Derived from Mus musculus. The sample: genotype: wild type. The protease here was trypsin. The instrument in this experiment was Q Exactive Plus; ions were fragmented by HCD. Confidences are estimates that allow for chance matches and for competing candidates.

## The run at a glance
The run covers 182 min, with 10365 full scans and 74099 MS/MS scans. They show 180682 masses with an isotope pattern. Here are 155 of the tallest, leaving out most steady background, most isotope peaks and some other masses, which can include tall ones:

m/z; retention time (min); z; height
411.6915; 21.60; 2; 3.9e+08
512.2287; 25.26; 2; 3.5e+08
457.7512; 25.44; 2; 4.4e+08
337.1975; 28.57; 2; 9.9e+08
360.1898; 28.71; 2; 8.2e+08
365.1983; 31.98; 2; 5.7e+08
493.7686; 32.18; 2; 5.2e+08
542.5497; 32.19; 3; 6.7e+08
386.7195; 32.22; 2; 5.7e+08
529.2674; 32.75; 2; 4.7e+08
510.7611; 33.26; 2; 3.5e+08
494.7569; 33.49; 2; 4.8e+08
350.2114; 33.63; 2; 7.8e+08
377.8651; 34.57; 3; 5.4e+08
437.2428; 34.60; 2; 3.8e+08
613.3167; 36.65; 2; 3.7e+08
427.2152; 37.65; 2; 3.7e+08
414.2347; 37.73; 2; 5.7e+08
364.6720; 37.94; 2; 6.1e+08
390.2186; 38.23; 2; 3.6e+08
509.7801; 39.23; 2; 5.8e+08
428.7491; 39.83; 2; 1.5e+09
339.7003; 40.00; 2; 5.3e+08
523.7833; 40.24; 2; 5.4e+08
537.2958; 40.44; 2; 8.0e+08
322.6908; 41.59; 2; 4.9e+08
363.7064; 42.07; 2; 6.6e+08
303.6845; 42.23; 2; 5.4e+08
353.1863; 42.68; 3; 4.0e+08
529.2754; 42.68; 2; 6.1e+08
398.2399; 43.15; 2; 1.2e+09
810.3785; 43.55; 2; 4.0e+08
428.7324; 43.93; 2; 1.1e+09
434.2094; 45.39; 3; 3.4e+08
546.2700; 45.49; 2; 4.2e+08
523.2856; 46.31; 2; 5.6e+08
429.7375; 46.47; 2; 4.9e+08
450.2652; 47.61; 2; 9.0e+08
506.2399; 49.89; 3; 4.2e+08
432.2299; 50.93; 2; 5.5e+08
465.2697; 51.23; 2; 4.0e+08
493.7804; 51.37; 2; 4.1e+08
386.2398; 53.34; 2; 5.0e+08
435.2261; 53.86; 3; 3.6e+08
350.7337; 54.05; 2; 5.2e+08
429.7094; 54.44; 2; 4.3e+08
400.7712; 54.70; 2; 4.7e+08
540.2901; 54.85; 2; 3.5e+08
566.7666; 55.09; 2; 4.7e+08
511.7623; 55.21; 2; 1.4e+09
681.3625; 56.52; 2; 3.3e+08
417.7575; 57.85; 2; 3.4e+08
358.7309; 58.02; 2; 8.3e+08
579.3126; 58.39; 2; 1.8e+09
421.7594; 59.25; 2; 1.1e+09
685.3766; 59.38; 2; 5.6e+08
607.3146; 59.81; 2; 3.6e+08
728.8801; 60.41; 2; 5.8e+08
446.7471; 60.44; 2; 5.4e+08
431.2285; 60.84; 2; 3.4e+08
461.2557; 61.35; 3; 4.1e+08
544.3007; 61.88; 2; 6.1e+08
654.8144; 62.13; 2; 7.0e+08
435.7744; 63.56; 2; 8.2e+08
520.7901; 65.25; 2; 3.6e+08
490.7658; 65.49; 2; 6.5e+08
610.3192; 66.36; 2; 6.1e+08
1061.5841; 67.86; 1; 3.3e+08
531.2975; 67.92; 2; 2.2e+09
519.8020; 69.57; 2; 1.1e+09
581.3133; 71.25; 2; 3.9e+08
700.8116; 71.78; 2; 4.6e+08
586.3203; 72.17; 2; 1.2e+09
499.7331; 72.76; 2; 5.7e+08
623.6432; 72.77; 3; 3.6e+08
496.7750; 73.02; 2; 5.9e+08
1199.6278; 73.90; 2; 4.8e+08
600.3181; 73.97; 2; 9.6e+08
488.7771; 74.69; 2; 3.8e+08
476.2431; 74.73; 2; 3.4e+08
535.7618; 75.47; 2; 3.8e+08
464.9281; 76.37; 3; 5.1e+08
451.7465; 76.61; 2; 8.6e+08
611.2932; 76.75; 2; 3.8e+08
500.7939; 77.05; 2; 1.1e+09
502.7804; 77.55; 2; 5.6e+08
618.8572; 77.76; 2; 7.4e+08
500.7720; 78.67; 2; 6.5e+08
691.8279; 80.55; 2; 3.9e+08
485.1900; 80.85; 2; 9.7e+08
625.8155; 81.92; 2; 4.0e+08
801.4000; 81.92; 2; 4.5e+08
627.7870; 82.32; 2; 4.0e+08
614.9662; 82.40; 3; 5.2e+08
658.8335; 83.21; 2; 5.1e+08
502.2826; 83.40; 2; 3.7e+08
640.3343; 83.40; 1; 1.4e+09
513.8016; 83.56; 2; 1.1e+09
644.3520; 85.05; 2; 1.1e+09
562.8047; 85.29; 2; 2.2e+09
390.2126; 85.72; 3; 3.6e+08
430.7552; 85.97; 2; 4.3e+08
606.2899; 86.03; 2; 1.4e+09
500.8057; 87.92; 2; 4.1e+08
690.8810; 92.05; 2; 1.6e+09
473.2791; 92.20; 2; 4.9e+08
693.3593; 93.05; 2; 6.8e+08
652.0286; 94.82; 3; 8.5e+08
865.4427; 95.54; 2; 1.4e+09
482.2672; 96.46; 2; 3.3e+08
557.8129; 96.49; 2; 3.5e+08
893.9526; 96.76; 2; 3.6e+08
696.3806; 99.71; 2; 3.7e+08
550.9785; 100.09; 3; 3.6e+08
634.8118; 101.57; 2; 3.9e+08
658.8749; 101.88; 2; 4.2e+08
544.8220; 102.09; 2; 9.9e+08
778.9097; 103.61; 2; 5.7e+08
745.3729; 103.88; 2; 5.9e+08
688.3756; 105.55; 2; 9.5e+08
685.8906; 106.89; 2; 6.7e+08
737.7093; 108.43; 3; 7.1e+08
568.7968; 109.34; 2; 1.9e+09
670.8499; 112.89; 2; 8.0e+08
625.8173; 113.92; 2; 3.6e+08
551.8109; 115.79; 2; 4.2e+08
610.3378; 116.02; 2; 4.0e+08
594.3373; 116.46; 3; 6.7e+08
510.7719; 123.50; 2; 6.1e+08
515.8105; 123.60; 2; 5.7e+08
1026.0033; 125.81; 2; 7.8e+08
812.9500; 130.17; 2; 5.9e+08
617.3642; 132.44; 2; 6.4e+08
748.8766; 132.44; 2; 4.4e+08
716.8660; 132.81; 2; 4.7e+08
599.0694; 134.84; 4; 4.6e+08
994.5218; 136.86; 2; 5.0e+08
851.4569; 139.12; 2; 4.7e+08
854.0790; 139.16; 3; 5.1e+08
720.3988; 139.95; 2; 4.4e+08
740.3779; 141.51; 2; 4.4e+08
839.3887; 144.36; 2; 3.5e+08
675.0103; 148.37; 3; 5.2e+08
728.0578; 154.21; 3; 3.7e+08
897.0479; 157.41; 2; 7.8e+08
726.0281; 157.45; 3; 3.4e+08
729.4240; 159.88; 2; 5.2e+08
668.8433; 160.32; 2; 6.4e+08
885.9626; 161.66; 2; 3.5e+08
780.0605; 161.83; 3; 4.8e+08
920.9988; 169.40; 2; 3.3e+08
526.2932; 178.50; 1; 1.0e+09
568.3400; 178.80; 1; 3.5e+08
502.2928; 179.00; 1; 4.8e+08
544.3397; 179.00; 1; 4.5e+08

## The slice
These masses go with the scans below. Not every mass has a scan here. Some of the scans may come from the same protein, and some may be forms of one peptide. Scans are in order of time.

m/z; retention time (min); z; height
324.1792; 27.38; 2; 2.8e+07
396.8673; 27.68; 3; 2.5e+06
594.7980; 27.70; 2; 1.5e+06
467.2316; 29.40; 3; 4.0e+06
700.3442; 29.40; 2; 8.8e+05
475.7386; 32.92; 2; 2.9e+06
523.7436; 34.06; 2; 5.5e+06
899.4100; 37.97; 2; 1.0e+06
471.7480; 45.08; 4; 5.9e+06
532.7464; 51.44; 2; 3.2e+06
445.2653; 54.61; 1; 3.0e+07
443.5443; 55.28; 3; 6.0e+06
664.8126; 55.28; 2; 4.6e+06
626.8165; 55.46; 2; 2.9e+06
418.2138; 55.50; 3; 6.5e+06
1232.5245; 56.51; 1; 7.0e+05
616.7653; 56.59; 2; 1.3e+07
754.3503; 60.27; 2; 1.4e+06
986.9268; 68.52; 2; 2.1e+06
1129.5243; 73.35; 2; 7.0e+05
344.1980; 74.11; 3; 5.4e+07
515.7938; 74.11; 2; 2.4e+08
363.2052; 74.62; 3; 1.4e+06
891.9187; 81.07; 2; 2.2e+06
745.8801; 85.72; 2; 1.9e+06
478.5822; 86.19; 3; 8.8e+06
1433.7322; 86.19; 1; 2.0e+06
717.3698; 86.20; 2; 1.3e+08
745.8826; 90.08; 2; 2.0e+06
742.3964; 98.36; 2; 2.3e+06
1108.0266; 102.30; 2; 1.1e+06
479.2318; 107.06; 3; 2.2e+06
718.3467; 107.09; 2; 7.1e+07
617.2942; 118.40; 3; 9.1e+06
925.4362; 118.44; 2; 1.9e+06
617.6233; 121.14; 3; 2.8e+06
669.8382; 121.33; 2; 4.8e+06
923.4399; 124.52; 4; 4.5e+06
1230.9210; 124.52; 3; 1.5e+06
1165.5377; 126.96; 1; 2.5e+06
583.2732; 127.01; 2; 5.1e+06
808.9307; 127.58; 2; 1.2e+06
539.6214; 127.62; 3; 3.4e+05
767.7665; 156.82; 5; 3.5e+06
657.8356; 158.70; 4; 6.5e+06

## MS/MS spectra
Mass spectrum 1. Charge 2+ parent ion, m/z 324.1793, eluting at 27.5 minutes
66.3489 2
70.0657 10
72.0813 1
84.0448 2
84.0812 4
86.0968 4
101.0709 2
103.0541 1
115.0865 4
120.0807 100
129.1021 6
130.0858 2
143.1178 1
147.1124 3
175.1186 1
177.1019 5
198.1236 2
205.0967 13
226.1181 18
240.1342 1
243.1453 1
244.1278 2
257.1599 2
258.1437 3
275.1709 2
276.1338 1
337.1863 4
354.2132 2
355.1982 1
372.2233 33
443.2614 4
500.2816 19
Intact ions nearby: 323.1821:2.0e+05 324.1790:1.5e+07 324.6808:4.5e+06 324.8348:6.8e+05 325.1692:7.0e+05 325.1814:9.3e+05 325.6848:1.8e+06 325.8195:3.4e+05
Proposed sequence: AFGPAGK (prob. 0.60)
Source protein: Sodium-coupled neutral amino acid transporter 5 (Slc38a5, Q3U1J0), if the peptide is right
Ion assignments:
ion	m/z
imm. P	70.0657
imm. K-NH3	84.0812
imm. F	120.0807
y1-H2O+	129.1021
y1-NH3+	130.0858
y1+	147.1124
int. FG-CO	177.1019
int. FG	205.0967
int. GPA	226.1181
y3-H2O+	257.1599
y3-NH3+	258.1437
y3+	275.1709
b3+	276.1338
y4-H2O+	354.2132
y4-NH3+	355.1982
y4+	372.2233

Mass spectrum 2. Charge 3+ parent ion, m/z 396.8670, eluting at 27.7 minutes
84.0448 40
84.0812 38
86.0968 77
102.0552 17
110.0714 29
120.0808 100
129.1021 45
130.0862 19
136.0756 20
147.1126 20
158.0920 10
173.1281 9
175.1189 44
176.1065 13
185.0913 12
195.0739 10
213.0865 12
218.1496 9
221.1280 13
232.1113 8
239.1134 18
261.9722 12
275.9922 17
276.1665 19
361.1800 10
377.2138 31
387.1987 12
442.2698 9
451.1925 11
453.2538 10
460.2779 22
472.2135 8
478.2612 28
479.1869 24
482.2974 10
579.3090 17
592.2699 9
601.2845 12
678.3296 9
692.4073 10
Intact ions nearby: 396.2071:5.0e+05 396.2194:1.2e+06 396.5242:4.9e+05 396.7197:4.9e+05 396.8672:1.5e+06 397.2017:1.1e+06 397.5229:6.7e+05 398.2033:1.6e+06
Proposed sequence: EETHITTTTR (prob. 0.99)
Source protein: 480-kDa ankyrinG (Ank3, W6PPR4)
Ion assignments:
ion	m/z
imm. E-H2O	84.0448
imm. L/I	86.0968
a1+	102.0552
imm. H	110.0714
y1-NH3+	158.0920
y1+	175.1189
y2+	276.1665
y3+	377.2138
y4+	478.2612
b4-H2O+	479.1869
y5+	579.3090
b5-H2O+	592.2699

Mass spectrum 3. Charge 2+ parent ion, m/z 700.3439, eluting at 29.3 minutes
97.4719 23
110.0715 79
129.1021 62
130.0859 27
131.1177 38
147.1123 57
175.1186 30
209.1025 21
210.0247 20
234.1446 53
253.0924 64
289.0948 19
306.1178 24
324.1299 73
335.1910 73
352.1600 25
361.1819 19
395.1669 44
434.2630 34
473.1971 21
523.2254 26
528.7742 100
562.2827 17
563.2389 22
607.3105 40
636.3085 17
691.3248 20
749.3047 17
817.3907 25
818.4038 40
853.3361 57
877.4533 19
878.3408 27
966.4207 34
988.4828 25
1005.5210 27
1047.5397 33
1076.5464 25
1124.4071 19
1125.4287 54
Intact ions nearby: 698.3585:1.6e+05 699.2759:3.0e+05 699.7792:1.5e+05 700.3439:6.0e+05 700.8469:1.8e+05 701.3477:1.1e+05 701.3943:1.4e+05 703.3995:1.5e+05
Proposed sequence: ADHAQSNEIVTSK (prob. 0.99)
Source protein: 480-kDa ankyrinG (Ank3, W6PPR4)
Ion assignments:
ion	m/z
imm. H	110.0715
y1-H2O+	129.1021
y1-NH3+	130.0859
y1+	147.1123
int. HA	209.1025
y2+	234.1446
int. DH	253.0924
b3-H2O+	306.1178
b3+	324.1299
y3+	335.1910
b4+	395.1669
y4+	434.2630
b5+	523.2254
y11++	607.3105
b8+	853.3361
y8+	877.4533
b9+	966.4207
y9-NH3+	988.4828
y9+	1005.5210
y10+	1076.5464

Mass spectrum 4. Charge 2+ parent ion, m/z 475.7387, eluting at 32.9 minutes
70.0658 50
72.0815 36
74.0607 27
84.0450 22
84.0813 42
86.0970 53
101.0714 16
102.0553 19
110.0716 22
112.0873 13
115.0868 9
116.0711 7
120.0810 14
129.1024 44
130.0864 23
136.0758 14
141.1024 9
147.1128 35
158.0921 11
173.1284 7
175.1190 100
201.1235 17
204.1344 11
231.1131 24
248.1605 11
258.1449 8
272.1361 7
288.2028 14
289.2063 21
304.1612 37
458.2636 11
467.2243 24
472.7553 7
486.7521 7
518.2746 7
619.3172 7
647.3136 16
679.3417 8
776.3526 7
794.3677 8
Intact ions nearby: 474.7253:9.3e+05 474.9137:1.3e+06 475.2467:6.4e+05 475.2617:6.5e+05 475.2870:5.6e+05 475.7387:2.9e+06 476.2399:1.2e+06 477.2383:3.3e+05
Proposed sequence: RDFVEER (prob. 0.99)
Source protein: 480-kDa ankyrinG (Ank3, W6PPR4)
Ion assignments:
ion	m/z
imm. V	72.0815
imm. E-H2O	84.0450
imm. E	102.0553
imm. R-NH3	112.0873
imm. F	120.0810
y1-NH3+	158.0921
y1+	175.1190
b2+	272.1361
y2+	304.1612
p-NH3++	467.2243
b4+	518.2746
a5+	619.3172
b5+	647.3136
y5+	679.3417
b6+	776.3526
y6+	794.3677

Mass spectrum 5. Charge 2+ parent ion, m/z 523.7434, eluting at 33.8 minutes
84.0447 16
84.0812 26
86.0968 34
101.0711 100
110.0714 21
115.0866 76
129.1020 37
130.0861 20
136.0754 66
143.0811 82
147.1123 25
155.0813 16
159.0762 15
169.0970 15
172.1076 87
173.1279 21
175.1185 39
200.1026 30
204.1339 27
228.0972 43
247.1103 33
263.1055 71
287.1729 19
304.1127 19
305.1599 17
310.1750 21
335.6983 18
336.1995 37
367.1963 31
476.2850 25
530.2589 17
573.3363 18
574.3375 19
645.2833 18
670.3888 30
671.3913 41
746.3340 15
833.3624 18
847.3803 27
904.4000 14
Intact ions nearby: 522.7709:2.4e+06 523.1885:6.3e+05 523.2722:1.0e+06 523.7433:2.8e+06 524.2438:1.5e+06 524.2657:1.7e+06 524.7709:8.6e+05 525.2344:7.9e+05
Proposed sequence: AAASTD(cam)YYK (prob. 0.30)
Source protein: Pyruvate dehydrogenase E1 component subunit alpha, somatic form, mitochondrial (Pdha1, P35486), if the peptide is right
Ion assignments:
ion	m/z
imm. K-NH3	84.0812
a2+	115.0866
y1-H2O+	129.1020
y1-NH3+	130.0861
imm. Y	136.0754
b2+	143.0811
y1+	147.1123
y2+	310.1750
y4+	645.2833
y5+	746.3340
y6+	833.3624
y7+	904.4000

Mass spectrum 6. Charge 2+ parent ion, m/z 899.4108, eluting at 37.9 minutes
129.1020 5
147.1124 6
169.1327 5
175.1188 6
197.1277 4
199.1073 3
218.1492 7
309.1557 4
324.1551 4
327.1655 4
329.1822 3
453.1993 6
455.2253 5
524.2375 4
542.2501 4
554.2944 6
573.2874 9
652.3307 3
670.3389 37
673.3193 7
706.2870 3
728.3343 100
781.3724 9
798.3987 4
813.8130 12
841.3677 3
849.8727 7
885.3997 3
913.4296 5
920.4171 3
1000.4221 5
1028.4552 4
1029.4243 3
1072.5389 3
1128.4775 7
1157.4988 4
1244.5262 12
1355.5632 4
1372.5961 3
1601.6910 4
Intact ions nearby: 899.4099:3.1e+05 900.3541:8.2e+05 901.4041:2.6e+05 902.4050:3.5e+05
Proposed sequence: VPTQQSEDDQPPEEAK (prob. 0.99)
Source protein: 480-kDa ankyrinG (Ank3, W6PPR4)
Ion assignments:
ion	m/z
y1-H2O+	129.1020
y1+	147.1124
a2+	169.1327
b2+	197.1277
int. PT	199.1073
y2+	218.1492
int. PTQ-H2O	309.1557
int. PPE	324.1551
int. PTQ	327.1655
y3-H2O+	329.1822
int. PPEE	453.1993
int. PTQQ	455.2253
int. PPEEA	524.2375
b5+	554.2944
y5+	573.2874
y6-H2O+	652.3307
y6+	670.3389
y7-NH3+	781.3724
y7+	798.3987
y15-NH3++	841.3677
y15++	849.8727
b8+	885.3997
y8+	913.4296
b9+	1000.4221
y9+	1028.4552
b10+	1128.4775
y10+	1157.4988
y11+	1244.5262
y12-NH3+	1355.5632
y12+	1372.5961
y14+	1601.6910

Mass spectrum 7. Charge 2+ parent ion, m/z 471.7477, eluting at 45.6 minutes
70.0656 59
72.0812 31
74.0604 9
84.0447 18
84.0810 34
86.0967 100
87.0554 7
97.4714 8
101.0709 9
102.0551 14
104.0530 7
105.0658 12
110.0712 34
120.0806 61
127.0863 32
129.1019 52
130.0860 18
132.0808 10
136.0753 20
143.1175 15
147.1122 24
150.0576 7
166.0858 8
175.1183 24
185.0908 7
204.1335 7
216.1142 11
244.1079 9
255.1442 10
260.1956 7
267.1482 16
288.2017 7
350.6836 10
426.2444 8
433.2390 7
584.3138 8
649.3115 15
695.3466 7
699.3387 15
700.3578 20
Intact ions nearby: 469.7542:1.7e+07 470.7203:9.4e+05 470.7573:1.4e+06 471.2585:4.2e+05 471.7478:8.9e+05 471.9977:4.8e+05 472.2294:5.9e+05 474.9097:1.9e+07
Proposed sequence: (cam)-TPEKADPK (prob. 0.15); or TPEK(cam)ADPK (prob. 0.15)
Source protein: 480-kDa ankyrinG (Ank3, W6PPR4), if the peptide is right
Ion assignments for the first candidate:
ion	m/z
imm. P	70.0656
imm. T	74.0604
imm. E-H2O	84.0447
imm. K-NH3	84.0810
imm. E	102.0551
y1-H2O+	129.1019
y1-NH3+	130.0860
y1+	147.1122
b5+	584.3138
b6+	699.3387

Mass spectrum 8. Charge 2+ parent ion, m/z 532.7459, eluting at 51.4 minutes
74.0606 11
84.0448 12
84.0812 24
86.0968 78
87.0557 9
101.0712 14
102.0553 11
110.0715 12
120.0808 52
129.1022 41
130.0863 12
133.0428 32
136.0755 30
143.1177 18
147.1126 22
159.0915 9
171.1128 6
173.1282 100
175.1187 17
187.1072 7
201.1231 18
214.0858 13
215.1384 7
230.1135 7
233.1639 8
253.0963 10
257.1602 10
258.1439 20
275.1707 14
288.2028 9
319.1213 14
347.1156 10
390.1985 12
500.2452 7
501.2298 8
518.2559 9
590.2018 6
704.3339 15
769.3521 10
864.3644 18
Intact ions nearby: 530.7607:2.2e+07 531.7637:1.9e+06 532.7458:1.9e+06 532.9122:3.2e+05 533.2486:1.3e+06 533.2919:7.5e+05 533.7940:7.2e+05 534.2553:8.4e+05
Proposed sequence: SLC(cam)WQDQK (prob. 0.99)
Source protein: Auxilin (Dnajc6, Q80TZ3)
Ion assignments:
ion	m/z
imm. Q-NH3	84.0448
imm. K-NH3	84.0812
imm. L/I	86.0968
imm. Q	101.0712
y1-H2O+	129.1022
y1-NH3+	130.0863
imm. C(cam)	133.0428
y1+	147.1126
imm. W	159.0915
a2+	173.1282
b2+	201.1231
y2-H2O+	257.1602
y2-NH3+	258.1439
y2+	275.1707
int. C(cam)W-CO	319.1213
int. C(cam)W	347.1156
y3+	390.1985
y4-H2O+	500.2452
y4-NH3+	501.2298
y4+	518.2559
int. C(cam)WQD	590.2018
y5+	704.3339
y6+	864.3644

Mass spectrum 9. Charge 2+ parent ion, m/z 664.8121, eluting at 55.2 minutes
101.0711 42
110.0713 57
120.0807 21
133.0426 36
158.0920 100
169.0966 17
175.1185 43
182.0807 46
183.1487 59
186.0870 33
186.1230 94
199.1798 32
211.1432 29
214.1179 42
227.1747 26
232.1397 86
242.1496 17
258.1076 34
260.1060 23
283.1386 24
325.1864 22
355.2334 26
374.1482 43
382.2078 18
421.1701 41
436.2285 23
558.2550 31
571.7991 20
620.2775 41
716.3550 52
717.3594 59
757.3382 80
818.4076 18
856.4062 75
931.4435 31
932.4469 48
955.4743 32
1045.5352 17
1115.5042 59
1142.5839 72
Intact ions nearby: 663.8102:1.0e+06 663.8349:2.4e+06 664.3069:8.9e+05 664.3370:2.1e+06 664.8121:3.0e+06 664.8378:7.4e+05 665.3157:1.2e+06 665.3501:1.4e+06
Proposed sequence: NVC(cam)VVHC(cam)LDGR (prob. 0.99)
Source protein: Auxilin (Dnajc6, Q80TZ3)
Ion assignments:
ion	m/z
imm. H	110.0713
imm. C(cam)	133.0426
y1-NH3+	158.0920
y1+	175.1185
a2+	186.1230
b2+	214.1179
y2+	232.1397
int. VC(cam)	260.1060
b3+	374.1482
y9++	558.2550
y5+	620.2775
y6+	757.3382
y7+	856.4062
y8+	955.4743
y9+	1115.5042

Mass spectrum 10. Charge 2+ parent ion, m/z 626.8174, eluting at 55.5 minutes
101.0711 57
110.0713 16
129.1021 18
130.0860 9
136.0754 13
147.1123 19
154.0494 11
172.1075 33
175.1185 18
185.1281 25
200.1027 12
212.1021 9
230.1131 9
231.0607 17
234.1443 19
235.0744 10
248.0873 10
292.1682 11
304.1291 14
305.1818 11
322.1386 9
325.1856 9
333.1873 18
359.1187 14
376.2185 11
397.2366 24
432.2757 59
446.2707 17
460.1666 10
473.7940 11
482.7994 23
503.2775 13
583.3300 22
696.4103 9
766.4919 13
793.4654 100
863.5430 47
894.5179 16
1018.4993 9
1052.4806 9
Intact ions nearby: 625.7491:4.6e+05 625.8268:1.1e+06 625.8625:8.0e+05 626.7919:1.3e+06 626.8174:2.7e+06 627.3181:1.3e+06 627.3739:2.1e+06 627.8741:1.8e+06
Proposed sequence: DDQTPLHISAR (prob. 0.99)
Source protein: 480-kDa ankyrinG (Ank3, W6PPR4)
Ion assignments:
ion	m/z
imm. Q	101.0711
imm. H	110.0713
y1+	175.1185
b2+	231.0607
y5++	292.1682
y3+	333.1873
b3+	359.1187
y7++	397.2366
y4+	446.2707
b4+	460.1666
y9-NH3++	503.2775
y5+	583.3300
y6+	696.4103
y7+	793.4654
y8+	894.5179

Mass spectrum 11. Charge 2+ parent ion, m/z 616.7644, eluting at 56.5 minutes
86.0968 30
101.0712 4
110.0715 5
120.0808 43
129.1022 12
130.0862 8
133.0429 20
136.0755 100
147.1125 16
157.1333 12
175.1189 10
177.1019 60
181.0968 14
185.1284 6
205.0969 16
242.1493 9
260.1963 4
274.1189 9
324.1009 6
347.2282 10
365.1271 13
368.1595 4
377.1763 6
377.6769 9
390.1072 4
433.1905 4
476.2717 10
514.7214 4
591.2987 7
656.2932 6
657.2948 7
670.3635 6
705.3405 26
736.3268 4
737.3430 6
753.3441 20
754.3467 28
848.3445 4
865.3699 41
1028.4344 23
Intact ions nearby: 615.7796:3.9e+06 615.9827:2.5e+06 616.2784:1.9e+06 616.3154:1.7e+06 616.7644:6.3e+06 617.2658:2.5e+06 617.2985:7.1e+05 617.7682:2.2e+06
Proposed sequence: GFYC(cam)NDESIK (prob. 0.99)
Source protein: Phospholipid phosphatase 3 (Plpp3, Q99JY8)
Ion assignments:
ion	m/z
imm. L/I	86.0968
imm. F	120.0808
y1-H2O+	129.1022
y1-NH3+	130.0862
imm. C(cam)	133.0429
imm. Y	136.0755
y1+	147.1125
a2+	177.1019
b2+	205.0969
y2+	260.1963
int. YC(cam)	324.1009
y3+	347.2282
b3+	368.1595
int. C(cam)ND	390.1072
y7++	433.1905
y4+	476.2717
y8++	514.7214
y5+	591.2987
y6+	705.3405
y7-NH3+	848.3445
y7+	865.3699
y8+	1028.4344

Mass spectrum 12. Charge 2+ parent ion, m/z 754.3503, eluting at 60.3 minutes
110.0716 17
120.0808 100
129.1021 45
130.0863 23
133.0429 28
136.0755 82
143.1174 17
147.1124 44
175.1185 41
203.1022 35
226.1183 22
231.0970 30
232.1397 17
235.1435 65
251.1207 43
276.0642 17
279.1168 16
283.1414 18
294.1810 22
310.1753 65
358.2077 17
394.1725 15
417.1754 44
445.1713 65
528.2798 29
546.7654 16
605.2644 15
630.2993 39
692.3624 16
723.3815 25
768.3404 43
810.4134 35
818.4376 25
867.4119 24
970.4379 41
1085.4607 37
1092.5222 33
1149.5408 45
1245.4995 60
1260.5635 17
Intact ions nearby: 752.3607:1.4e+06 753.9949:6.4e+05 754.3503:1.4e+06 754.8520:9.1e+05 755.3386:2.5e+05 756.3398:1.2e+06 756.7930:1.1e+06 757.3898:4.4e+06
Proposed sequence: TEQGPQVDETQ(deam)FK (prob. 0.95)
Source protein: Aldehyde dehydrogenase, mitochondrial (Aldh2, P47738)
Ion assignments:
ion	m/z
imm. F	120.0808
y1-H2O+	129.1021
y1-NH3+	130.0863
y1+	147.1124
a2+	203.1022
b2+	231.0970
int. QGP	283.1414
y2+	294.1810
y9++	546.7654
y11-H2O++	630.2993
y6+	768.3404
y7+	867.4119
y9+	1092.5222
y10+	1149.5408
y11-NH3+	1260.5635

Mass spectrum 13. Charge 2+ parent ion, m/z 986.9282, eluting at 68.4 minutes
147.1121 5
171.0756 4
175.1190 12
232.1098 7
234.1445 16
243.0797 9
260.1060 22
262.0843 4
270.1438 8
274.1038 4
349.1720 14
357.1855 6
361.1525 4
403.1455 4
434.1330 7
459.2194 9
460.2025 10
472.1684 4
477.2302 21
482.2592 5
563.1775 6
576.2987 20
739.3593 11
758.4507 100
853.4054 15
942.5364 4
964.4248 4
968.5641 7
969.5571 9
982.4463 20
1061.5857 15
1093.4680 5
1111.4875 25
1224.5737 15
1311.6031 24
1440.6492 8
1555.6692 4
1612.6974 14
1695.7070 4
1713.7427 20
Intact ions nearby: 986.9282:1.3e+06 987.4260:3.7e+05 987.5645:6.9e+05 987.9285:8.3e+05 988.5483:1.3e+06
Proposed sequence: VC(cam)TGN(deam)ESLEENYVQDSK (prob. 0.99)
Source protein: Metabotropic glutamate receptor 1 (Grm1, P97772)
Ion assignments:
ion	m/z
y1+	147.1121
a2+	232.1098
y2+	234.1445
b2+	260.1060
int. C(cam)T	262.0843
int. TGN(deam)	274.1038
y3+	349.1720
b3+	361.1525
int. TGN(deam)E	403.1455
int. C(cam)TGN(deam)	434.1330
y4-H2O+	459.2194
y4-NH3+	460.2025
y4+	477.2302
y5+	576.2987
y6+	739.3593
y7+	853.4054
y8+	982.4463
y9-H2O+	1093.4680
y9+	1111.4875
y10+	1224.5737
y11+	1311.6031
y12+	1440.6492
y13+	1555.6692
y14+	1612.6974
y15+	1713.7427

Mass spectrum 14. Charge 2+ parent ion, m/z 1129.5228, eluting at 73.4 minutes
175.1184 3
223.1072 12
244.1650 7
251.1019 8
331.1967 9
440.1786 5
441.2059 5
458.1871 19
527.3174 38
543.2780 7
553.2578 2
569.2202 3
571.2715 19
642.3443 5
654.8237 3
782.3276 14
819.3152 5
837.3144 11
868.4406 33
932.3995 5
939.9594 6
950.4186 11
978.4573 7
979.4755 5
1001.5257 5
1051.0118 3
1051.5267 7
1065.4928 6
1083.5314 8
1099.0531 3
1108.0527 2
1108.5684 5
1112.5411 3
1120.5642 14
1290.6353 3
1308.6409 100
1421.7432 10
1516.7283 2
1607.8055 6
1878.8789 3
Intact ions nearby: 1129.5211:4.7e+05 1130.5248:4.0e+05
Proposed sequence: SYEPSSGEIPQSQPEDPVSPK (prob. 0.99)
Source protein: 480-kDa ankyrinG (Ank3, W6PPR4)
Ion assignments:
ion	m/z
a2+	223.1072
y2+	244.1650
b2+	251.1019
y3+	331.1967
int. PQSQ	441.2059
int. PSSGE	458.1871
y5+	527.3174
int. PSSGEI	571.2715
y6+	642.3443
y12++	654.8237
b8-H2O+	819.3152
y8+	868.4406
b9-H2O+	932.3995
y18++	939.9594
y9-NH3+	979.4755
y10+	1083.5314
y12-H2O+	1290.6353
y12+	1308.6409

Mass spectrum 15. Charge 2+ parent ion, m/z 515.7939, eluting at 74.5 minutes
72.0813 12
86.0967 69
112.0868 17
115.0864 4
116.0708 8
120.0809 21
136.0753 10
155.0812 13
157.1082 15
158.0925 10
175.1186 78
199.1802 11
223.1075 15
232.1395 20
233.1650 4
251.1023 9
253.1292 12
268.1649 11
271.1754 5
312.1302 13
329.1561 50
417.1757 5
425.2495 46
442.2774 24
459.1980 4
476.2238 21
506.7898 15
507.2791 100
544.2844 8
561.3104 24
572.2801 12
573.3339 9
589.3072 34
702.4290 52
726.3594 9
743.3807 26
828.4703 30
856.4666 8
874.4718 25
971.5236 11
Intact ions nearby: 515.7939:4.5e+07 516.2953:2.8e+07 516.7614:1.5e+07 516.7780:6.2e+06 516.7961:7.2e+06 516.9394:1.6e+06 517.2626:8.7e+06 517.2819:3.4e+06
Proposed sequence: RGDFIPGLR (prob. 0.99)
Source protein: Pyruvate dehydrogenase E1 component subunit alpha, somatic form, mitochondrial (Pdha1, P35486)
Ion assignments:
ion	m/z
imm. L/I	86.0967
imm. R-NH3	112.0868
imm. F	120.0809
int. PG	155.0812
y1-H2O+	157.1082
y1-NH3+	158.0925
y1+	175.1186
int. IPG	268.1649
y2-NH3+	271.1754
b3-NH3+	312.1302
b3+	329.1561
y4-NH3+	425.2495
y4+	442.2774
b4-NH3+	459.1980
b4+	476.2238
p-H2O++	506.7898
p-NH3++	507.2791
a5+	561.3104
b5-NH3+	572.2801
b5+	589.3072
y6+	702.4290
b7-NH3+	726.3594
b7+	743.3807
a8+	828.4703
b8+	856.4666
y8+	874.4718

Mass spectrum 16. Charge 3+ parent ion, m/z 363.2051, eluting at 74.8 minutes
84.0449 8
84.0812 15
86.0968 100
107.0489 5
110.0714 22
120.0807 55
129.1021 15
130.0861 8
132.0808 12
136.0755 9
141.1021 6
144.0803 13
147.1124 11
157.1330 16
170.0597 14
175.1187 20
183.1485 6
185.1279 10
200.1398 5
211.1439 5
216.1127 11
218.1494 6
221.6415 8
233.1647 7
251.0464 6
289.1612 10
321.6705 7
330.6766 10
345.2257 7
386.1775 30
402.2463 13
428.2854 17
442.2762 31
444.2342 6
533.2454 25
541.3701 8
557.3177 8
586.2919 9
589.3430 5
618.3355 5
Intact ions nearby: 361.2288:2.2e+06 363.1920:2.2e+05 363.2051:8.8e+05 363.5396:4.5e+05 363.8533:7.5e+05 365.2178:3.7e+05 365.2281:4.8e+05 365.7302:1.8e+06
Against scan 15, the neutral mass is about 57.02 Da heavier. The peaks in common include that scan's y1+ and y4+. Moved by the same mass: scan 15's b3+ to 386.1775, b4+ to 533.2454.
Proposed sequence: (cam)-RGDFIPGLR (prob. 0.55); or RGD(cam)FIPGLR (prob. 0.10)
Source protein: Pyruvate dehydrogenase E1 component subunit alpha, somatic form, mitochondrial (Pdha1, P35486), if the peptide is right
Ion assignments for the first candidate:
ion	m/z
imm. L/I	86.0968
imm. F	120.0807
y1+	175.1187
int. IP-CO	183.1485
int. IP	211.1439
y4++	221.6415
y3+	345.2257
b3+	386.1775
y4+	442.2762
b4+	533.2454

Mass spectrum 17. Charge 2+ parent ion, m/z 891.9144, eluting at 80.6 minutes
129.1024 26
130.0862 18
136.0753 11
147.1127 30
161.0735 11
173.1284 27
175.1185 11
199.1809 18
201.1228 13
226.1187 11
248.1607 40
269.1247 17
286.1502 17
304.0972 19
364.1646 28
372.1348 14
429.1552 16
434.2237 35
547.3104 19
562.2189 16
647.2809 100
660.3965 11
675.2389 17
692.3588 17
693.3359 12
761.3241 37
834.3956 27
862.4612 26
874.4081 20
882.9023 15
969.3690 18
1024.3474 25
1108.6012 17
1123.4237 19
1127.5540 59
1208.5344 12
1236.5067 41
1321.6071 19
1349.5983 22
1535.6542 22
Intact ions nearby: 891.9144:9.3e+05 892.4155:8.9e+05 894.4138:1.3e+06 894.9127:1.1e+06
Proposed sequence: N(deam)GC(cam)RPYC(cam)DVLIGETK (prob. 0.40)
Source protein: Auxilin (Dnajc6, Q80TZ3), if the peptide is right
Ion assignments:
ion	m/z
y1-H2O+	129.1024
y1-NH3+	130.0862
imm. Y	136.0753
y1+	147.1127
y2+	248.1607
y4+	434.2237
y5+	547.3104
b9++	562.2189
y6+	660.3965
y14++	834.3956
p-H2O++	882.9023
b8+	1024.3474
b9+	1123.4237
b10+	1236.5067
a11+	1321.6071
b11+	1349.5983
b13+	1535.6542

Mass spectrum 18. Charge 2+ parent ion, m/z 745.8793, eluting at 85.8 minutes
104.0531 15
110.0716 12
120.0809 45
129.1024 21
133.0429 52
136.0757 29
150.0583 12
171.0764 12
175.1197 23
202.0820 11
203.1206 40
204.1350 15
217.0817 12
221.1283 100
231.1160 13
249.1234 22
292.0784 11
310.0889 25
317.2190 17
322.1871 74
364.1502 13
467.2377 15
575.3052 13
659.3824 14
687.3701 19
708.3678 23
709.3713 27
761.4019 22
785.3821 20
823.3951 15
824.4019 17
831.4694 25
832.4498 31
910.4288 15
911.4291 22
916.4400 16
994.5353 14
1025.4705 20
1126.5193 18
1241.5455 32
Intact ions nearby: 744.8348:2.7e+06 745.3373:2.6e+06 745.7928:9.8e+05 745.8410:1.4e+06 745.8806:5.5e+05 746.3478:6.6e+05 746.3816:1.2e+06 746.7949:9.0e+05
Proposed sequence: unknown

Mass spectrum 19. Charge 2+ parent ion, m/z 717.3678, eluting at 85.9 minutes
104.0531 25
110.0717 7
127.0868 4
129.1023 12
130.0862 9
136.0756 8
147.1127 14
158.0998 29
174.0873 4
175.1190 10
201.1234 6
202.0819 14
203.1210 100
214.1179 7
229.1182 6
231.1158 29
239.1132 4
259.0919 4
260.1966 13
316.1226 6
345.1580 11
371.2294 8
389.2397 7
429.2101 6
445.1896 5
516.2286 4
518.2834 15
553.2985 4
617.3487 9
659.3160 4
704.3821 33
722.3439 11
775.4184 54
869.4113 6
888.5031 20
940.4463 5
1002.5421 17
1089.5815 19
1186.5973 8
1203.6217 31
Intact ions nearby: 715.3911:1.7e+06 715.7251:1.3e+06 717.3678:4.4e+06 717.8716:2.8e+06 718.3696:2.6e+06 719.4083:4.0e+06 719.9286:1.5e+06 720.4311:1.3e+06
Proposed sequence: MVNSNLASVEELK (prob. 0.99)
Source protein: Pyruvate dehydrogenase E1 component subunit alpha, somatic form, mitochondrial (Pdha1, P35486)
Ion assignments:
ion	m/z
imm. M	104.0531
y1-H2O+	129.1023
y1-NH3+	130.0862
y1+	147.1127
int. NS-CO	174.0873
int. VE-CO	201.1234
int. NS	202.0819
a2+	203.1210
int. VN	214.1179
int. VE	229.1182
b2+	231.1158
int. EE	259.0919
y2+	260.1966
int. NSN	316.1226
b3+	345.1580
y3-H2O+	371.2294
y3+	389.2397
int. NSNL	429.2101
int. SVEE	445.1896
y4+	518.2834
y5+	617.3487
b6+	659.3160
y6+	704.3821
y7+	775.4184
y8+	888.5031
y9+	1002.5421
y10+	1089.5815
y11-NH3+	1186.5973
y11+	1203.6217

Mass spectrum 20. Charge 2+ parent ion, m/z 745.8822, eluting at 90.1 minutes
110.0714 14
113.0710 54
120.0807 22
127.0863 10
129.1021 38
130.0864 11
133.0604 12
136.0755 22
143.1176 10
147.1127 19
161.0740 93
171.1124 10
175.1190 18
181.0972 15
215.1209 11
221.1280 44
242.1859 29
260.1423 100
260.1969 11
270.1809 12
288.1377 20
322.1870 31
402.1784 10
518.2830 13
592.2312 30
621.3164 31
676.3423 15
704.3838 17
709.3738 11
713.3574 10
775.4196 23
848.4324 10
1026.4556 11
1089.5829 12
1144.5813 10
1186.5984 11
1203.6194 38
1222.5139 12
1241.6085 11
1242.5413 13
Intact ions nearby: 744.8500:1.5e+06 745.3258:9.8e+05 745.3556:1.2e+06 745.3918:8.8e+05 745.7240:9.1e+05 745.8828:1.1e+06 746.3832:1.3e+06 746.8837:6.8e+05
Against scan 19, the neutral mass is about 57.03 Da heavier. Recurring here: scan 19's y1+, y2+, y4+, y6+, y7+, y10+ and y11+. Shifted by that mass: scan 19's b2+ to 288.1377, b3+ to 402.1784.
Proposed sequence: (cam)-MVNSNLASVEELK (prob. 0.60); or M(cam)VNSNLASVEELK (prob. 0.05)
Source protein: Pyruvate dehydrogenase E1 component subunit alpha, somatic form, mitochondrial (Pdha1, P35486), if the peptide is right
Ion assignments for the first candidate:
ion	m/z
y1-H2O+	129.1021
y1-NH3+	130.0864
y1+	147.1127
a1+	161.0740
y2-H2O+	242.1859
a2+	260.1423
y2+	260.1969
b2+	288.1377
b3+	402.1784
y4+	518.2830
y6+	704.3838
y7+	775.4196
y10+	1089.5829
y11-NH3+	1186.5984
y11+	1203.6194

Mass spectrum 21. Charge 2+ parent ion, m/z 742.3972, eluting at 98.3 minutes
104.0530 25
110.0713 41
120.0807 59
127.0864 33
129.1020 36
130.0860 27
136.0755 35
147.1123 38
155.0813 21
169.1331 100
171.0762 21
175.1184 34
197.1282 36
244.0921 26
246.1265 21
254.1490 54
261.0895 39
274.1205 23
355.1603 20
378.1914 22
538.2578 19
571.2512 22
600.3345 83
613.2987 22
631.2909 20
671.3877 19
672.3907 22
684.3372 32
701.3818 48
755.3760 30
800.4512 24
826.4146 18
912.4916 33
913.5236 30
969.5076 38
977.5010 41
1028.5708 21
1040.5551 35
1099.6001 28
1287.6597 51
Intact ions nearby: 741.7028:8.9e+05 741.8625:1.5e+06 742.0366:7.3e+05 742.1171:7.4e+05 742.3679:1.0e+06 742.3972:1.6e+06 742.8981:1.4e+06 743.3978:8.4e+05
Proposed sequence: PVGMADLVTPEQVK (prob. 0.99)
Source protein: Auxilin (Dnajc6, Q80TZ3)
Ion assignments:
ion	m/z
imm. M	104.0530
y1-H2O+	129.1020
y1-NH3+	130.0860
y1+	147.1123
a2+	169.1331
b2+	197.1282
b3+	254.1490
int. PEQ	355.1603
b6+	571.2512
y5+	600.3345
b7+	684.3372
y6+	701.3818
y7+	800.4512
y8+	913.5236
y9+	1028.5708
y10+	1099.6001
y12+	1287.6597

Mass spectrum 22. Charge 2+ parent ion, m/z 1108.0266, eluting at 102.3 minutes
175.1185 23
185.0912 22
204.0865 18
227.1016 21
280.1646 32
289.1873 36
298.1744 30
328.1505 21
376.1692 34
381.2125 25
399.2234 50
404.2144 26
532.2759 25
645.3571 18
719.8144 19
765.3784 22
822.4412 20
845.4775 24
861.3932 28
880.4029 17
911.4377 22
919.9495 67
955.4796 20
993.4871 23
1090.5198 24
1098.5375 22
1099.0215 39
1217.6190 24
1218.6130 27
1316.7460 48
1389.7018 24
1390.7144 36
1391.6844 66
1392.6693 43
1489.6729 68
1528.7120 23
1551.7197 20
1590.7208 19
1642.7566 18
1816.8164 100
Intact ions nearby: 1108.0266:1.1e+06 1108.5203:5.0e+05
Proposed sequence: SPLTPETPSSEEVSYEFTSK (prob. 0.90)
Source protein: 480-kDa ankyrinG (Ank3, W6PPR4)
Ion assignments:
ion	m/z
b2+	185.0912
b3-H2O+	280.1646
b3+	298.1744
int. TPE	328.1505
b4-H2O+	381.2125
b4+	399.2234
y7+	861.3932
p-H2O++	1099.0215
y13+	1489.6729
y14+	1590.7208
y16+	1816.8164
Further peaks fit a co-eluting peptide: MPFPVNHGASSEDSLLQDAAK (2+, m/z 1107.53): y3+ 289.1873, b3+ 376.1692, y4+ 404.2144, y5+ 532.2759, y6+ 645.3571, y8+ 845.4775, y15+ 1528.7120, y16+ 1642.7566

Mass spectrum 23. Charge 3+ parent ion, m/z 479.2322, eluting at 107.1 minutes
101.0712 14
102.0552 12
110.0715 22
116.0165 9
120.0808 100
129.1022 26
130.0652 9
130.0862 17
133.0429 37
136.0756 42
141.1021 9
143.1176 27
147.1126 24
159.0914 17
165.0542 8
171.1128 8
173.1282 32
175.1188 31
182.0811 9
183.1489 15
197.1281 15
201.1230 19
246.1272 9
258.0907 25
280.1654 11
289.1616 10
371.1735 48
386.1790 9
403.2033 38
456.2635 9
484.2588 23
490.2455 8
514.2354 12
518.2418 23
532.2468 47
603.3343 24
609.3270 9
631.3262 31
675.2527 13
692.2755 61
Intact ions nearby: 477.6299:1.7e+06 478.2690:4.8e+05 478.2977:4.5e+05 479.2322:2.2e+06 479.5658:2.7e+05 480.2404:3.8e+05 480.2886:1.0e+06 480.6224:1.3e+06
Proposed sequence: LPC(cam)IFIC(cam)ENNR (prob. 0.99)
Source protein: Pyruvate dehydrogenase E1 component subunit alpha, somatic form, mitochondrial (Pdha1, P35486)
Ion assignments:
ion	m/z
imm. E	102.0552
imm. F	120.0808
imm. C(cam)	133.0429
y1+	175.1188
a2+	183.1489
int. PC(cam)	258.0907
y2+	289.1616
b3+	371.1735
y3-NH3+	386.1790
y3+	403.2033
a4+	456.2635
b4+	484.2588
y4-H2O+	514.2354
int. PC(cam)IF	518.2418
y4+	532.2468
a5+	603.3343
b5+	631.3262
y5-NH3+	675.2527
y5+	692.2755

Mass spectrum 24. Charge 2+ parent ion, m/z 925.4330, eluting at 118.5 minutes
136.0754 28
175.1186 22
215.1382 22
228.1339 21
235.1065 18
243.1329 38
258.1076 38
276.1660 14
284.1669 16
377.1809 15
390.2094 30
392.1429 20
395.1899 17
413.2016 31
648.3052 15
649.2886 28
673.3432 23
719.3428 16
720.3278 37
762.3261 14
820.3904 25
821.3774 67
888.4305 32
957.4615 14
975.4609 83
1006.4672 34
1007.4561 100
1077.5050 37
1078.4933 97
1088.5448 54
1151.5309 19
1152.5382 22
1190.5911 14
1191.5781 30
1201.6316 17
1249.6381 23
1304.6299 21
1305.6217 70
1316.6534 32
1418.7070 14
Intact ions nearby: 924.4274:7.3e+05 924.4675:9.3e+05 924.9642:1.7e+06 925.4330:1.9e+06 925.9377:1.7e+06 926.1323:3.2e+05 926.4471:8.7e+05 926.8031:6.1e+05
Proposed sequence: AADFEDLLSSQGFNAHK (prob. 0.90)
Source protein: Auxilin (Dnajc6, Q80TZ3)
Ion assignments:
ion	m/z
b3+	258.1076
int. DFE	392.1429
y6+	673.3432
b7+	762.3261
y8+	888.4305
y9+	975.4609
y10+	1088.5448
y11+	1201.6316
y12+	1316.6534

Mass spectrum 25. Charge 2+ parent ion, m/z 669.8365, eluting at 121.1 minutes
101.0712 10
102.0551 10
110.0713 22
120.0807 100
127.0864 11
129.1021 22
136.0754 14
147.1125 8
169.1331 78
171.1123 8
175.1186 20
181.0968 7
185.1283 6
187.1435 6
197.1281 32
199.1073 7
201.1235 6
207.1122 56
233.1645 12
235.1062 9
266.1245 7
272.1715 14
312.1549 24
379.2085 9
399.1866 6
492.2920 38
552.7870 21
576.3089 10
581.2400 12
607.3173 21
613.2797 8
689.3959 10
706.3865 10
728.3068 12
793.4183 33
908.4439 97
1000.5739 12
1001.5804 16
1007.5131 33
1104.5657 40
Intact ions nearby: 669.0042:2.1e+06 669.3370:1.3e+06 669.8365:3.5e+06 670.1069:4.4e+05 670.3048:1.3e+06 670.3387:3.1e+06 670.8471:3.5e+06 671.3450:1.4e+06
Proposed sequence: SFPVDSVDIGFR (prob. 0.99)
Source protein: Auxilin (Dnajc6, Q80TZ3)
Ion assignments:
ion	m/z
imm. F	120.0807
int. PV-CO	169.1331
int. IG	171.1123
y1+	175.1186
int. PV	197.1281
a2+	207.1122
b2+	235.1062
int. PVD	312.1549
y3+	379.2085
int. PVDS	399.1866
y4+	492.2920
y10++	552.7870
y5+	607.3173
int. PVDSVD	613.2797
y6+	706.3865
y7+	793.4183
y8+	908.4439
y9+	1007.5131
y10+	1104.5657

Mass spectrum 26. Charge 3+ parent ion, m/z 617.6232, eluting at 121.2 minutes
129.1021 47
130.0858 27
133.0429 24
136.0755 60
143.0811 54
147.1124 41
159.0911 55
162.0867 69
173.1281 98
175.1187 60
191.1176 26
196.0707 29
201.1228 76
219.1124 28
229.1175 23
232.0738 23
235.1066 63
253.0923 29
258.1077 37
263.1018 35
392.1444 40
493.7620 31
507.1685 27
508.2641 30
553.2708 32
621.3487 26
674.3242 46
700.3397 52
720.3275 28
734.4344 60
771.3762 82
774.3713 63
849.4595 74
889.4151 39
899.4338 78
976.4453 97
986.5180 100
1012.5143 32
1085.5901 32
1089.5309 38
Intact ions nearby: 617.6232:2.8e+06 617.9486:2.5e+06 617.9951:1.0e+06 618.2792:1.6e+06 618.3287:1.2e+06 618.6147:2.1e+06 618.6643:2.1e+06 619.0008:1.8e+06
Against scan 24, the neutral mass is about 1.00 Da heavier. The peaks in common include scan 24's b3+. Shifted by that mass: that scan's y6+ to 674.3242, y8+ to 889.4151, y9+ to 976.4453, y10+ to 1089.5309.
Proposed sequence: AADFEDLLSSQGFN(deam)AHK (prob. 0.80)
Source protein: Auxilin (Dnajc6, Q80TZ3), if the peptide is right
Ion assignments:
ion	m/z
y1-H2O+	129.1021
y1-NH3+	130.0858
b2+	143.0811
y1+	147.1124
b3+	258.1077
y6+	674.3242
y8+	889.4151
y9+	976.4453
y10+	1089.5309

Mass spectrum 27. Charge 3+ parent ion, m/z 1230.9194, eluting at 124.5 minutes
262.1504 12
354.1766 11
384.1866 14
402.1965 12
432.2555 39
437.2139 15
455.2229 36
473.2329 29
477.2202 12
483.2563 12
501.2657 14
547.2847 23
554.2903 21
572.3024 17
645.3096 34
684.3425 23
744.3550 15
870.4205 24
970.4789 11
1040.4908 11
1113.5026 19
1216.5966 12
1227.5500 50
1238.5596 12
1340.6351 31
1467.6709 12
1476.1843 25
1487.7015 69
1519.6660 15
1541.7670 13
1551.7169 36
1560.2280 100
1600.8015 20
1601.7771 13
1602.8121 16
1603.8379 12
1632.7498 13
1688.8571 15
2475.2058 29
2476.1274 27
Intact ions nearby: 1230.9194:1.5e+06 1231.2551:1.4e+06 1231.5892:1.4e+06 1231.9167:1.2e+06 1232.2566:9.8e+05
Proposed sequence: AAATSAVPAPNHQPEVFC(cam)NQIFINNEWHDAVSR (prob. 0.99)
Source protein: Aldehyde dehydrogenase, mitochondrial (Aldh2, P47738)
Ion assignments:
ion	m/z
y2+	262.1504
b5-H2O+	384.1866
b5+	402.1965
y4+	432.2555
b6-H2O+	455.2229
b6+	473.2329
int. PNHQ	477.2202
y5+	547.2847
b7-H2O+	554.2903
b7+	572.3024
int. PAPNHQ	645.3096
y6+	684.3425
y12++	744.3550
y7+	870.4205
y9+	1113.5026
b13+	1216.5966
y10+	1227.5500
y11+	1340.6351
y24-NH3++	1467.6709
y24++	1476.1843
y12+	1487.7015
b16+	1541.7670
y26-NH3++	1551.7169
y26++	1560.2280

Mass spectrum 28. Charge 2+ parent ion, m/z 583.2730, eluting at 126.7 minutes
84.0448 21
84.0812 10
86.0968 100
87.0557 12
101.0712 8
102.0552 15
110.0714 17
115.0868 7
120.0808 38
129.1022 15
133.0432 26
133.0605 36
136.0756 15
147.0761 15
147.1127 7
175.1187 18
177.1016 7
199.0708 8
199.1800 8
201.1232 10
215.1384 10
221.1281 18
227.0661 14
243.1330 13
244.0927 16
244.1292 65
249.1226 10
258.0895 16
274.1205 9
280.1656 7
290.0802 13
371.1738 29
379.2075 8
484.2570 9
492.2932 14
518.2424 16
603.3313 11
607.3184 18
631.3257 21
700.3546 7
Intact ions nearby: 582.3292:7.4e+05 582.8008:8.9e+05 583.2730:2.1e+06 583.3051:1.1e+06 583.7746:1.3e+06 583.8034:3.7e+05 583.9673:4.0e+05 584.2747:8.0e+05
Compared with scan 23, the neutral mass is about 270.14 Da lighter. Shared peaks include that scan's b3+, b4+ and b5+. Shifted by that mass: scan 23's y3+ to 133.0605 (y1+ here).
Proposed sequence: LPC(cam)IFIC(cam)EN (prob. 0.95)
Source protein: Pyruvate dehydrogenase E1 component subunit alpha, somatic form, mitochondrial (Pdha1, P35486)
Ion assignments:
ion	m/z
imm. E-H2O	84.0448
imm. L/I	86.0968
imm. N	87.0557
imm. E	102.0552
imm. F	120.0808
imm. C(cam)	133.0432
y1+	133.0605
y2-H2O+	244.0927
b3+	371.1738
b4+	484.2570
int. PC(cam)IF	518.2424
a5+	603.3313
b5+	631.3257

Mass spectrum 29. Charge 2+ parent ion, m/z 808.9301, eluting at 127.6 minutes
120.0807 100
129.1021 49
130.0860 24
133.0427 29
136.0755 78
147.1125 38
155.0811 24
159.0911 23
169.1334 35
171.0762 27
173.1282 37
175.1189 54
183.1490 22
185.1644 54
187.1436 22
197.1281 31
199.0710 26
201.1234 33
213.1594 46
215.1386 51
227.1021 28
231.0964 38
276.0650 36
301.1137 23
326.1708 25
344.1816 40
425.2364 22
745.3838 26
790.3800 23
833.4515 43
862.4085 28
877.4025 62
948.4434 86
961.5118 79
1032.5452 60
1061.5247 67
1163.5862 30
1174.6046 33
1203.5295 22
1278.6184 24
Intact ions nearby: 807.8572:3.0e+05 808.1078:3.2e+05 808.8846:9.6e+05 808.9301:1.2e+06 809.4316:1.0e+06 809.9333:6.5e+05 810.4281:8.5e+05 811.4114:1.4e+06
Proposed sequence: VLTELLASNDEWVK (prob. 0.99)
Source protein: 480-kDa ankyrinG (Ank3, W6PPR4)
Ion assignments:
ion	m/z
y1-H2O+	129.1021
y1-NH3+	130.0860
y1+	147.1125
imm. W	159.0911
a2+	185.1644
b2+	213.1594
int. LTE-H2O	326.1708
int. LTE	344.1816
b4-H2O+	425.2364
y7+	877.4025
y8+	948.4434
y9+	1061.5247
y10+	1174.6046

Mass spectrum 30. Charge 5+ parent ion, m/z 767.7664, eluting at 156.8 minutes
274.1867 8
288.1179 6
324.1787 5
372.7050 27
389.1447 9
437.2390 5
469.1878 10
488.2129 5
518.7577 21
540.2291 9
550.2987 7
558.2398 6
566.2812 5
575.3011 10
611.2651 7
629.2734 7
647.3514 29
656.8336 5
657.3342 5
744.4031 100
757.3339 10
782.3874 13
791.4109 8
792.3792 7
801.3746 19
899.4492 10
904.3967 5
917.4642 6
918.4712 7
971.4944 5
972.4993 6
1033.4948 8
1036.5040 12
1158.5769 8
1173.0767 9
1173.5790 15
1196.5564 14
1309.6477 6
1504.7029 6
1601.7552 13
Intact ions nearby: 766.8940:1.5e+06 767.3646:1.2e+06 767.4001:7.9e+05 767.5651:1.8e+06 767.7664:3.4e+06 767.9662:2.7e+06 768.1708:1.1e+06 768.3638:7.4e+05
Proposed sequence: EIEDAAQFATADPEPPLEELGYHIYSSDPPFEVR picked at isotope +2 (prob. 0.90)
Source protein: Pyruvate dehydrogenase E1 component subunit alpha, somatic form, mitochondrial (Pdha1, P35486)
Ion assignments:
ion	m/z
y2+	274.1867
int. TAD	288.1179
y5++	324.1787
y6++	372.7050
int. EPPL	437.2390
b4-H2O+	469.1878
b5-H2O+	540.2291
y4+	550.2987
b5+	558.2398
int. PPLEE	566.2812
b6-H2O+	611.2651
b6+	629.2734
y5+	647.3514
y6+	744.4031
b7+	757.3339
y20+++	782.3874
b8+	904.3967
y9+	1033.4948
y20++	1173.0767
y20++ isotope	1173.5790
y10+	1196.5564
y11+	1309.6477

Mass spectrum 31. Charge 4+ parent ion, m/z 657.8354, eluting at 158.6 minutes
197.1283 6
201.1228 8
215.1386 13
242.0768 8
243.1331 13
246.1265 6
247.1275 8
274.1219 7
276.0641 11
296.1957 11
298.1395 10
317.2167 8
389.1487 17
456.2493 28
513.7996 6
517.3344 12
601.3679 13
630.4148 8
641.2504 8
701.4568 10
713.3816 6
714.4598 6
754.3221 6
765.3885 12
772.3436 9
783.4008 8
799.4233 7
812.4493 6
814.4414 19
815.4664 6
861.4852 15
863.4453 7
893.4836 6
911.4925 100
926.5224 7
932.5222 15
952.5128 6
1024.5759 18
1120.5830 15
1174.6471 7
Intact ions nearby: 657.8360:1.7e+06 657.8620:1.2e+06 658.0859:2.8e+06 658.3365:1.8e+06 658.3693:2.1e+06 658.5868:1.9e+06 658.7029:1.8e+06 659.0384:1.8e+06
Proposed sequence: DGSASGTTLLEALDC(cam)ILPPTRPTDK (prob. 0.60)
Source protein: Elongation factor 1-alpha 1 (Eef1a1, P10126), if the peptide is right
Ion assignments:
ion	m/z
b3-H2O+	242.0768
int. LDC(cam)	389.1487
y8++	456.2493
b9-H2O+	772.3436
y7+	814.4414
y15++	863.4453
y8-H2O+	893.4836
y8+	911.4925
y9+	1024.5759

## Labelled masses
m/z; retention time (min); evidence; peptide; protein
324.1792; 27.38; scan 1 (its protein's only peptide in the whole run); AFGPAGK (uncertain); Slc38a5, if the peptide is right (rests on one peptide)
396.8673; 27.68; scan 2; EETHITTTTR; Ank3
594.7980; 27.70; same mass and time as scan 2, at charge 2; EETHITTTTR; Ank3
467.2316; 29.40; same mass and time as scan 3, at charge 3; ADHAQSNEIVTSK; Ank3
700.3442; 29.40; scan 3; ADHAQSNEIVTSK; Ank3
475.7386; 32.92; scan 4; RDFVEER; Ank3
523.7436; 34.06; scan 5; AAASTD(cam)YYK (only a guess); Pdha1, if the peptide is right
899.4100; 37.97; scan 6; VPTQQSEDDQPPEEAK; Ank3
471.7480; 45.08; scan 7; (cam)-TPEKADPK (only a guess); Ank3, if the peptide is right
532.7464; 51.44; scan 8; SLC(cam)WQDQK; Dnajc6
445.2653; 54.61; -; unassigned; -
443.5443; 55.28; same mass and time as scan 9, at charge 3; NVC(cam)VVHC(cam)LDGR; Dnajc6
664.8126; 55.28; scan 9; NVC(cam)VVHC(cam)LDGR; Dnajc6
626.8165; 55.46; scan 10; DDQTPLHISAR; Ank3
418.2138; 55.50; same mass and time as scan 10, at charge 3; DDQTPLHISAR; Ank3
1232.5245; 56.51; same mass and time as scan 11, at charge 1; GFYC(cam)NDESIK; Plpp3
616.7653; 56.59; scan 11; GFYC(cam)NDESIK; Plpp3
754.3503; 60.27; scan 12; TEQGPQVDETQ(deam)FK; Aldh2
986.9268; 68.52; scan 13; VC(cam)TGN(deam)ESLEENYVQDSK; Grm1
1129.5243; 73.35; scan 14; SYEPSSGEIPQSQPEDPVSPK; Ank3
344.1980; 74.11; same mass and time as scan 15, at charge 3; RGDFIPGLR; Pdha1
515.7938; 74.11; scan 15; RGDFIPGLR; Pdha1
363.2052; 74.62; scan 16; (cam)-RGDFIPGLR (uncertain); Pdha1, if the peptide is right
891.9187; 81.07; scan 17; N(deam)GC(cam)RPYC(cam)DVLIGETK (only a guess); Dnajc6, if the peptide is right
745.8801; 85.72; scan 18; unassigned; -
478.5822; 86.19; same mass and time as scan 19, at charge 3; MVNSNLASVEELK; Pdha1
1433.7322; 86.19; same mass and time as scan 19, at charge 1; MVNSNLASVEELK; Pdha1
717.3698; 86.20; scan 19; MVNSNLASVEELK; Pdha1
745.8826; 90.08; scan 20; (cam)-MVNSNLASVEELK (uncertain); Pdha1, if the peptide is right
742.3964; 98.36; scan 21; PVGMADLVTPEQVK; Dnajc6
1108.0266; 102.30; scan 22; SPLTPETPSSEEVSYEFTSK; Ank3
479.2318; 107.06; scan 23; LPC(cam)IFIC(cam)ENNR; Pdha1
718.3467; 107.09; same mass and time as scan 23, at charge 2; LPC(cam)IFIC(cam)ENNR; Pdha1
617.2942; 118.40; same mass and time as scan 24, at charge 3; AADFEDLLSSQGFNAHK; Dnajc6
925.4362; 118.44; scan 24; AADFEDLLSSQGFNAHK; Dnajc6
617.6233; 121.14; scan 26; AADFEDLLSSQGFN(deam)AHK (uncertain); Dnajc6, if the peptide is right
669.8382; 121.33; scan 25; SFPVDSVDIGFR; Dnajc6
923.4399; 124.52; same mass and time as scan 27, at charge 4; AAATSAVPAPNHQPEVFC(cam)NQIFINNEWHDAVSR; Aldh2
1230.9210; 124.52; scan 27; AAATSAVPAPNHQPEVFC(cam)NQIFINNEWHDAVSR; Aldh2
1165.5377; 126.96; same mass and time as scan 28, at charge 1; LPC(cam)IFIC(cam)EN; Pdha1
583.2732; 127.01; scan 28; LPC(cam)IFIC(cam)EN; Pdha1
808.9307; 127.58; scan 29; VLTELLASNDEWVK; Ank3
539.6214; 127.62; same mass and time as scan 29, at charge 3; VLTELLASNDEWVK; Ank3
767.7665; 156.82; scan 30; EIEDAAQFATADPEPPLEELGYHIYSSDPPFEVR picked at isotope +2; Pdha1
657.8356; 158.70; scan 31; DGSASGTTLLEALDC(cam)ILPPTRPTDK (uncertain); Eef1a1, if the peptide is right

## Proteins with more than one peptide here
- Scans 2, 3, 4, 6, 10, 14, 22 and 29: 8 peptides of 480-kDa ankyrinG (Ank3, W6PPR4). These scans cover residues 498-508, 2165-2185, 2232-2241, 2624-2637, 2667-2682, 2780-2792, 3145-3164 and 3595-3601 of its 4332 residues. Scan 7 may belong here too.
- Scans 8, 9, 21, 24 and 25: 5 peptides of Auxilin (Dnajc6, Q80TZ3). These scans cover residues 102-113, 183-193, 453-460, 804-820 and 878-891 of its 938 residues. Scans 17 and 26 may belong here too.
- Scans 12 and 27: 2 peptides of Aldehyde dehydrogenase, mitochondrial (Aldh2, P47738). These scans cover residues 21-53 and 358-370 of its 519 residues.
- Scans 15, 19, 23, 28 and 30: 5 peptides of Pyruvate dehydrogenase E1 component subunit alpha, somatic form, mitochondrial (Pdha1, P35486). These scans cover residues 216-226, 245-253, 324-336 and 345-378 of its 390 residues. Scans 5, 16 and 20 may belong here too.